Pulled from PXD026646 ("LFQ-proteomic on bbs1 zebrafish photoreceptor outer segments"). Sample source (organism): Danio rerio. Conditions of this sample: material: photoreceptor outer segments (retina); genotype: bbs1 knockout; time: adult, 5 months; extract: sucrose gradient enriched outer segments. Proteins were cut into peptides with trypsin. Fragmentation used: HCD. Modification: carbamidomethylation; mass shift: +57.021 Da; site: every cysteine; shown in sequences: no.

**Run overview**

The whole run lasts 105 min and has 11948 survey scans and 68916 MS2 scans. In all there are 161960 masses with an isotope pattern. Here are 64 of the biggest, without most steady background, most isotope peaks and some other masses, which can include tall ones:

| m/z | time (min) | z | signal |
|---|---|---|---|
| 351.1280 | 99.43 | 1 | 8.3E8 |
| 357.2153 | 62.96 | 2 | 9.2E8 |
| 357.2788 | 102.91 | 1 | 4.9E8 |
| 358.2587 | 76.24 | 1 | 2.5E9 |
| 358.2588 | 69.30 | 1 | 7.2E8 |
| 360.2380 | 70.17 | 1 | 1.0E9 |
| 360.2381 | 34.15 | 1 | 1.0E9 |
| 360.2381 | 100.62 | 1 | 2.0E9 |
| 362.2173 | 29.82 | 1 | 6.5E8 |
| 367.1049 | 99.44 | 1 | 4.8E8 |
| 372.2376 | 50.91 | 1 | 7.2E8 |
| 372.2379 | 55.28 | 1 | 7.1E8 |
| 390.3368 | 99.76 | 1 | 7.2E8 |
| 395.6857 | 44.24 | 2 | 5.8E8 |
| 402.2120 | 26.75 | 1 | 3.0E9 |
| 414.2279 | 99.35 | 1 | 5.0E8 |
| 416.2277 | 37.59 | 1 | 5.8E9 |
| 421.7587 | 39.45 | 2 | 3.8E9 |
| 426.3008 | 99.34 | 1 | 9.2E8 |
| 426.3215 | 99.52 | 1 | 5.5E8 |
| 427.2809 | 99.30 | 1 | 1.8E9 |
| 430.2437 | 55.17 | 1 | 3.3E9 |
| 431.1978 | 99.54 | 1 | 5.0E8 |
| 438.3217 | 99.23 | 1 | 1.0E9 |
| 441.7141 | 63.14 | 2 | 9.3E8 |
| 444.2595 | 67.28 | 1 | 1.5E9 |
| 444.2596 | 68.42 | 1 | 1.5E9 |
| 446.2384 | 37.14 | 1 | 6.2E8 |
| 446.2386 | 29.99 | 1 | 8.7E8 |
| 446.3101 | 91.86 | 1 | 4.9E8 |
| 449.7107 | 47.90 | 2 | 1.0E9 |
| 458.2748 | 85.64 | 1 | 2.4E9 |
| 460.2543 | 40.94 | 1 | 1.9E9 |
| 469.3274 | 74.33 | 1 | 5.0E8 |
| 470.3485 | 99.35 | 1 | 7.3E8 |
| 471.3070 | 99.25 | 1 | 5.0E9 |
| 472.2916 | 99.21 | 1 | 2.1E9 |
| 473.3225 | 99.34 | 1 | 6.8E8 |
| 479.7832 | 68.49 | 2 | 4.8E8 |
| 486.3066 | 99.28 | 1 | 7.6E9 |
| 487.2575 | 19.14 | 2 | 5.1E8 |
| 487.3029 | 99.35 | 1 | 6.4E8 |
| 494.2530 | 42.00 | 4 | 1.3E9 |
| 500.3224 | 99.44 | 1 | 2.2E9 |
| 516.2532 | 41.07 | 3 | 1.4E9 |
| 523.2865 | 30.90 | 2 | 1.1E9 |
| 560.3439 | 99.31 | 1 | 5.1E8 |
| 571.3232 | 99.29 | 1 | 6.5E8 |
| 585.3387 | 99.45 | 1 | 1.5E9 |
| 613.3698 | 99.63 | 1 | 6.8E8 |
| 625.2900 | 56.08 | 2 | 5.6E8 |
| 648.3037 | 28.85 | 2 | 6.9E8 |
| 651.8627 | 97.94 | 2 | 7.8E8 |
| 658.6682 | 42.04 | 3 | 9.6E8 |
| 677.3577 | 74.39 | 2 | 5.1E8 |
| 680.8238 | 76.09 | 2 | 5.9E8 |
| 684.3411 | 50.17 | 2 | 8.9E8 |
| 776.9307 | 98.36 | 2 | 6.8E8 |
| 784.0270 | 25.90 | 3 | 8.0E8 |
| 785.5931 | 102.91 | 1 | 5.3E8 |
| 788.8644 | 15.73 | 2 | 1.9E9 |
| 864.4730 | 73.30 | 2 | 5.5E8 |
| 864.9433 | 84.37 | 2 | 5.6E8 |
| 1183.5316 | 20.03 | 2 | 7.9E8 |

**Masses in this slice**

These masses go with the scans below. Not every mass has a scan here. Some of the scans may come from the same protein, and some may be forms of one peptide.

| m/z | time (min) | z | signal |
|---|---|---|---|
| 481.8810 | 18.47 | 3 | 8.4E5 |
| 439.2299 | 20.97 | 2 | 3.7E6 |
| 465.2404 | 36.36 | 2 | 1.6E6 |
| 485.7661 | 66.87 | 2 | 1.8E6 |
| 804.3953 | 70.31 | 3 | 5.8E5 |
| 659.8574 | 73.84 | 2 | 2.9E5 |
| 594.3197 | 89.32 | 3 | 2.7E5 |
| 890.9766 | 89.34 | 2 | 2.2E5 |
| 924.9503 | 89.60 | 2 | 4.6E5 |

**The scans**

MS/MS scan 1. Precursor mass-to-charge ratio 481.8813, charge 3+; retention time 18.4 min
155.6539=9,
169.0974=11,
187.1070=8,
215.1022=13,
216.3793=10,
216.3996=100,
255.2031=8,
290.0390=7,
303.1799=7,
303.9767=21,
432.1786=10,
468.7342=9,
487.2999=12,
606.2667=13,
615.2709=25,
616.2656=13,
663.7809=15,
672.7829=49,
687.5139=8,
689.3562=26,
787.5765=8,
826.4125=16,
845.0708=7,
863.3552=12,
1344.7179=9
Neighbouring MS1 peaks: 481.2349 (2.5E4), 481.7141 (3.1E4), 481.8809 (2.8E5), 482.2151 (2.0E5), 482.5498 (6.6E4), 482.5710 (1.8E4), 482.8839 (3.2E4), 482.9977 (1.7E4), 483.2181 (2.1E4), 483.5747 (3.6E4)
Explained peaks: 303.18: y2 +QR, 487.30: y4 +LA, 689.36: y6 +SD, 826.41: y7 +H, 615.27: y10++ +CDQ, 672.78: y11++ +D, 215.10: b2 +VD, 468.73: y8-H2O++, 606.27: y10-H2O++, 663.78: y11-H2O++, 187.11: a2
Ranked matches:
1. VDCDQHSDLAQR: 99%
Protein: Endoplasmic reticulum protein 44 (erp44, Q6P3G9)

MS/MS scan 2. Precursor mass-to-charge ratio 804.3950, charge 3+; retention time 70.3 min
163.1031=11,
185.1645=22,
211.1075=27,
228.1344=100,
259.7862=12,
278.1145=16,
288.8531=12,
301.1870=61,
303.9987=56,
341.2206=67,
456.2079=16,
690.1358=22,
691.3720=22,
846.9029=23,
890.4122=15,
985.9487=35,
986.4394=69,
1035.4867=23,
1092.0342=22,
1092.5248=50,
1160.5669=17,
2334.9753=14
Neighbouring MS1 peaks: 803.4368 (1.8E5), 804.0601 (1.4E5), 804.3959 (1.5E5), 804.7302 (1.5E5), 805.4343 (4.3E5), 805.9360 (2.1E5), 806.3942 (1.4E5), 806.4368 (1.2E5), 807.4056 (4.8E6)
Explained peaks: 301.19: y3 +PGK, 1160.57: y10, 846.90: y15++, 985.95: y17++ +YD, 1092.03: y19++ +LV, 228.13: b2 +VQ, 341.22: b3 +L, 1035.49: b9, 211.11: b2-NH3, 278.11: int YN
Ranked matches:
1. VQLVYDTSENTHFINAYNPGK at M+1: 90%
Protein: Lysosome-associated membrane glycoprotein 5 (lamp5, A8WFR0)

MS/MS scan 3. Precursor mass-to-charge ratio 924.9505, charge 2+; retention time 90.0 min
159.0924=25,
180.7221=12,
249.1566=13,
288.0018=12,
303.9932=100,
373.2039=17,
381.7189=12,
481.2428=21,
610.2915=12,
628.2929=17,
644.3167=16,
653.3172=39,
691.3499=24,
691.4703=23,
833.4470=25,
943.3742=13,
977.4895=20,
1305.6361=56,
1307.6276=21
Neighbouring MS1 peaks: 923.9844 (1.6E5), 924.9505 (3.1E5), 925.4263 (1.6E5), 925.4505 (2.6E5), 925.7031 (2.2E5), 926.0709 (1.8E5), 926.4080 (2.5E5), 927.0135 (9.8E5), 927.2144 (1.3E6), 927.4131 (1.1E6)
Explained peaks: no ion series assigned
Ranked matches: unassigned

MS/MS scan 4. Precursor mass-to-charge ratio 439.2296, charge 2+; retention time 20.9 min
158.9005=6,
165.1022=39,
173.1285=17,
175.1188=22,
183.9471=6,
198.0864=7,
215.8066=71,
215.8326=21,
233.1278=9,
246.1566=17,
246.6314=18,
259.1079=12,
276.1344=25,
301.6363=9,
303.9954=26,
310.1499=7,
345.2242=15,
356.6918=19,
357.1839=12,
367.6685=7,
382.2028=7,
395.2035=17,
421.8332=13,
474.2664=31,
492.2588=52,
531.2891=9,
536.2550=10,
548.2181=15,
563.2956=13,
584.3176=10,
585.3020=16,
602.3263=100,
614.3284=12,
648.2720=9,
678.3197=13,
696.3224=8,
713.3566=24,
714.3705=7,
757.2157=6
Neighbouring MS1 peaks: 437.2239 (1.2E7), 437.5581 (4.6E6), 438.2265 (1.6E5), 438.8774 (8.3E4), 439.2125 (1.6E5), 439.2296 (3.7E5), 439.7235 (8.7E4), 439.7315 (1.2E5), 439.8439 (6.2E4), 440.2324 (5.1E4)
Explained peaks: 175.12: y1 +R, 246.16: y2 +A, 345.22: y3 +V, 474.27: y4 +E, 602.33: y5 +Q, 276.13: b2 +FQ, 584.32: y5-H2O, 585.30: y5-NH3, 713.36: y6-NH3, 356.69: y6-H2O++, 357.18: y6-NH3++, 259.11: b2-NH3
Ranked matches:
1. FQQEVAR: 99%
Protein: Endoplasmic reticulum protein 44 (erp44, Q6P3G9)

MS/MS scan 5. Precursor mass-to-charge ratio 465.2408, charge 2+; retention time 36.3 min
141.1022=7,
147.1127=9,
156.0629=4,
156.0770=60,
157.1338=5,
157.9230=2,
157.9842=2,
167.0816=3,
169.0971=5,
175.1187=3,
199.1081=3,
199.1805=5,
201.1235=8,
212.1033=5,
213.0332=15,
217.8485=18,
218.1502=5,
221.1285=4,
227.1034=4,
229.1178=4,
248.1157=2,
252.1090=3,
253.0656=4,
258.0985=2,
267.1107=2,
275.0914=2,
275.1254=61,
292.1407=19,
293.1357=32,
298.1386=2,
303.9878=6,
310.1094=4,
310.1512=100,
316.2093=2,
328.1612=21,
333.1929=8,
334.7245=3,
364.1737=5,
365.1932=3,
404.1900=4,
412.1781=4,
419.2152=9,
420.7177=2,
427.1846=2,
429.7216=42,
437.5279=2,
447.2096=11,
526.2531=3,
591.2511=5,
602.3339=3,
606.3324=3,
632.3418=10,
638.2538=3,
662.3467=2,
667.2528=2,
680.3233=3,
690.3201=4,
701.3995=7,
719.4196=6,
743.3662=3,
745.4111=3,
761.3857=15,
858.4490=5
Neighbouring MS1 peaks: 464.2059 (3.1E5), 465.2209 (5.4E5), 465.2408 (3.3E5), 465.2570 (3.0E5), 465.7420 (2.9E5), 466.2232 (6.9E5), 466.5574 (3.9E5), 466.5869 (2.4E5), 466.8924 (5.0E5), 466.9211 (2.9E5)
Explained peaks: 147.11: y1 +K, 333.19: y2 +W, 632.34: y5 +AEV, 761.39: y6 +E, 429.72: y7++ +P, 169.10: b2 +AP, 298.14: b3 +E, 743.37: y6-H2O, 420.72: y7-H2O++, 141.10: a2
Ranked matches:
1. APEAEVWK: 98%
Protein: Lysosome-associated membrane glycoprotein 5 (lamp5, A8WFR0)

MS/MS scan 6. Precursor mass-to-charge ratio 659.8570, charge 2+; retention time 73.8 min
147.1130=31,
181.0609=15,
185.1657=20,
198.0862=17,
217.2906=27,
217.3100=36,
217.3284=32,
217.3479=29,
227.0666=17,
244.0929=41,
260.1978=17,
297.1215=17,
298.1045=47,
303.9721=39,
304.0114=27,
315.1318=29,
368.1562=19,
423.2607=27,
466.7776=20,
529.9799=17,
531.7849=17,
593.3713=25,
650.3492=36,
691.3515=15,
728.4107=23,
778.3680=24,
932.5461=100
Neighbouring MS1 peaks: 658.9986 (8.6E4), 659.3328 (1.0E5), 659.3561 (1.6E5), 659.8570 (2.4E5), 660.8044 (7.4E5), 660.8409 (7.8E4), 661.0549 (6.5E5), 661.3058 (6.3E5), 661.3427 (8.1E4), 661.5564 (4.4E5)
Explained peaks: 147.11: y1 +K, 260.20: y2 +L, 423.26: y3 +Y, 593.37: y5 +AV, 932.55: y8 +PEI, 466.78: y8++, 244.09: b2 +QD, 315.13: b3 +A, 227.07: b2-NH3, 297.12: b3-H2O, 298.10: b3-NH3, 368.16: b4-H2O, 778.37: b8-H2O, 650.35: p-H2O++
Ranked matches:
1. QDAAPEIAVYLK at M+1: 99%
Protein: Serine/threonine-protein phosphatase 2A activator (ptpa, A2CF49)

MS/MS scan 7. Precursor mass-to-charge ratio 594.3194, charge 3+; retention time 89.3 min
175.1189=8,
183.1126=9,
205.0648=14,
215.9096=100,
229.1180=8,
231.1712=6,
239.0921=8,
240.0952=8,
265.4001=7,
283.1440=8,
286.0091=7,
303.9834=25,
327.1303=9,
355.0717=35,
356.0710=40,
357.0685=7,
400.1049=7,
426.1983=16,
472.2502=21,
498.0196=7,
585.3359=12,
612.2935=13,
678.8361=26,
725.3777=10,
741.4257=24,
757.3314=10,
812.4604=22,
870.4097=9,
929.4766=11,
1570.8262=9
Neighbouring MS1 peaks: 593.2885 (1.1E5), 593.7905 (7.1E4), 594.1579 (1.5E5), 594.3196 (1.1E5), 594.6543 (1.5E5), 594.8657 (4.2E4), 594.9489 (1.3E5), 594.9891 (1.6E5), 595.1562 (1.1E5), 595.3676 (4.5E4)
Explained peaks: 175.12: y1 +R, 472.25: y4 +PAE, 585.34: y5 +L, 741.43: y7 +GV, 812.46: y8 +A, 229.12: b2 +LD, 757.33: b7, 870.41: b8 +L
Ranked matches:
1. LDQEAEALVAGVLPAER: 99%
Protein: Serine/threonine-protein phosphatase 2A activator (ptpa, A2CF49)

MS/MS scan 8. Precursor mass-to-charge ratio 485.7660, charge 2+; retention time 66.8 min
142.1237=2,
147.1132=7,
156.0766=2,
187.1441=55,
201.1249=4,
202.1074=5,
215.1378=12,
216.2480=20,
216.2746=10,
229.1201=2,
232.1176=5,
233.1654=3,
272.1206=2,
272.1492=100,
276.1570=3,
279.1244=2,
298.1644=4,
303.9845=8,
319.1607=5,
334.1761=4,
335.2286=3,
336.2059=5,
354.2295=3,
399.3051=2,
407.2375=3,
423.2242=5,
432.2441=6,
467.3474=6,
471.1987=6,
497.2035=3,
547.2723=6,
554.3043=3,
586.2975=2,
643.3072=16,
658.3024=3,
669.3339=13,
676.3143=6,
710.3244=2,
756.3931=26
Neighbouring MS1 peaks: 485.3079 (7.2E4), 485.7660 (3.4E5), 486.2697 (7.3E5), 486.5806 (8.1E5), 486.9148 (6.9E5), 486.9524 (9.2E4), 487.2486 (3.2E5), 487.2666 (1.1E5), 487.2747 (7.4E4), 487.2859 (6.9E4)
Explained peaks: 147.11: y1 +K, 276.16: y2 +E, 423.22: y3 +F, 586.30: y4 +Y, 643.31: y5 +G, 756.39: y6 +I, 215.14: b2 +TI, 187.14: a2, 334.18: int IGY, 497.20: int GYFE
Ranked matches:
1. TIIGYFEK: 99%
Protein: Endoplasmic reticulum protein 44 (erp44, Q6P3G9)
Probably co-isolated: VVHAFDIEDLGDK, 3+, precursor 486.58. Ions: 319.16: y3, 336.21: b3, 407.24: b4, 432.24: y4, 547.27: y5, 669.33: b6, 676.31: y6

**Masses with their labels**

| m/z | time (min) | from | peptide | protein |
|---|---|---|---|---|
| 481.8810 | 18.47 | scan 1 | VDCDQHSDLAQR | erp44 |
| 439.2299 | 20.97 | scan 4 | FQQEVAR | erp44 |
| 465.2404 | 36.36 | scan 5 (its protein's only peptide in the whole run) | APEAEVWK | lamp5 (rests on one peptide) |
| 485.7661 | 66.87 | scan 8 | TIIGYFEK | erp44 |
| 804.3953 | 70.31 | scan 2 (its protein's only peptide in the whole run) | VQLVYDTSENTHFINAYNPGK at M+1 | lamp5 (rests on one peptide) |
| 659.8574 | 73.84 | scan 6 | QDAAPEIAVYLK at M+1 | ptpa |
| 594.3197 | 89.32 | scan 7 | LDQEAEALVAGVLPAER | ptpa |
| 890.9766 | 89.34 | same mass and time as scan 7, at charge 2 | LDQEAEALVAGVLPAER | ptpa |
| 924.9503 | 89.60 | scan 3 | no label | - |

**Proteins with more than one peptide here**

- Scans 1, 4 and 8: 3 peptides of Endoplasmic reticulum protein 44 (erp44, Q6P3G9). These scans cover residues 90-101, 162-169 and 279-285 of its 408 residues.
- Scans 2 and 5: 2 peptides of Lysosome-associated membrane glycoprotein 5 (lamp5, A8WFR0). These scans cover residues 123-130 and 134-154 of its 275 residues.
- Scans 6 and 7: 2 peptides of Serine/threonine-protein phosphatase 2A activator (ptpa, A2CF49). These scans cover residues 114-142 of its 324 residues.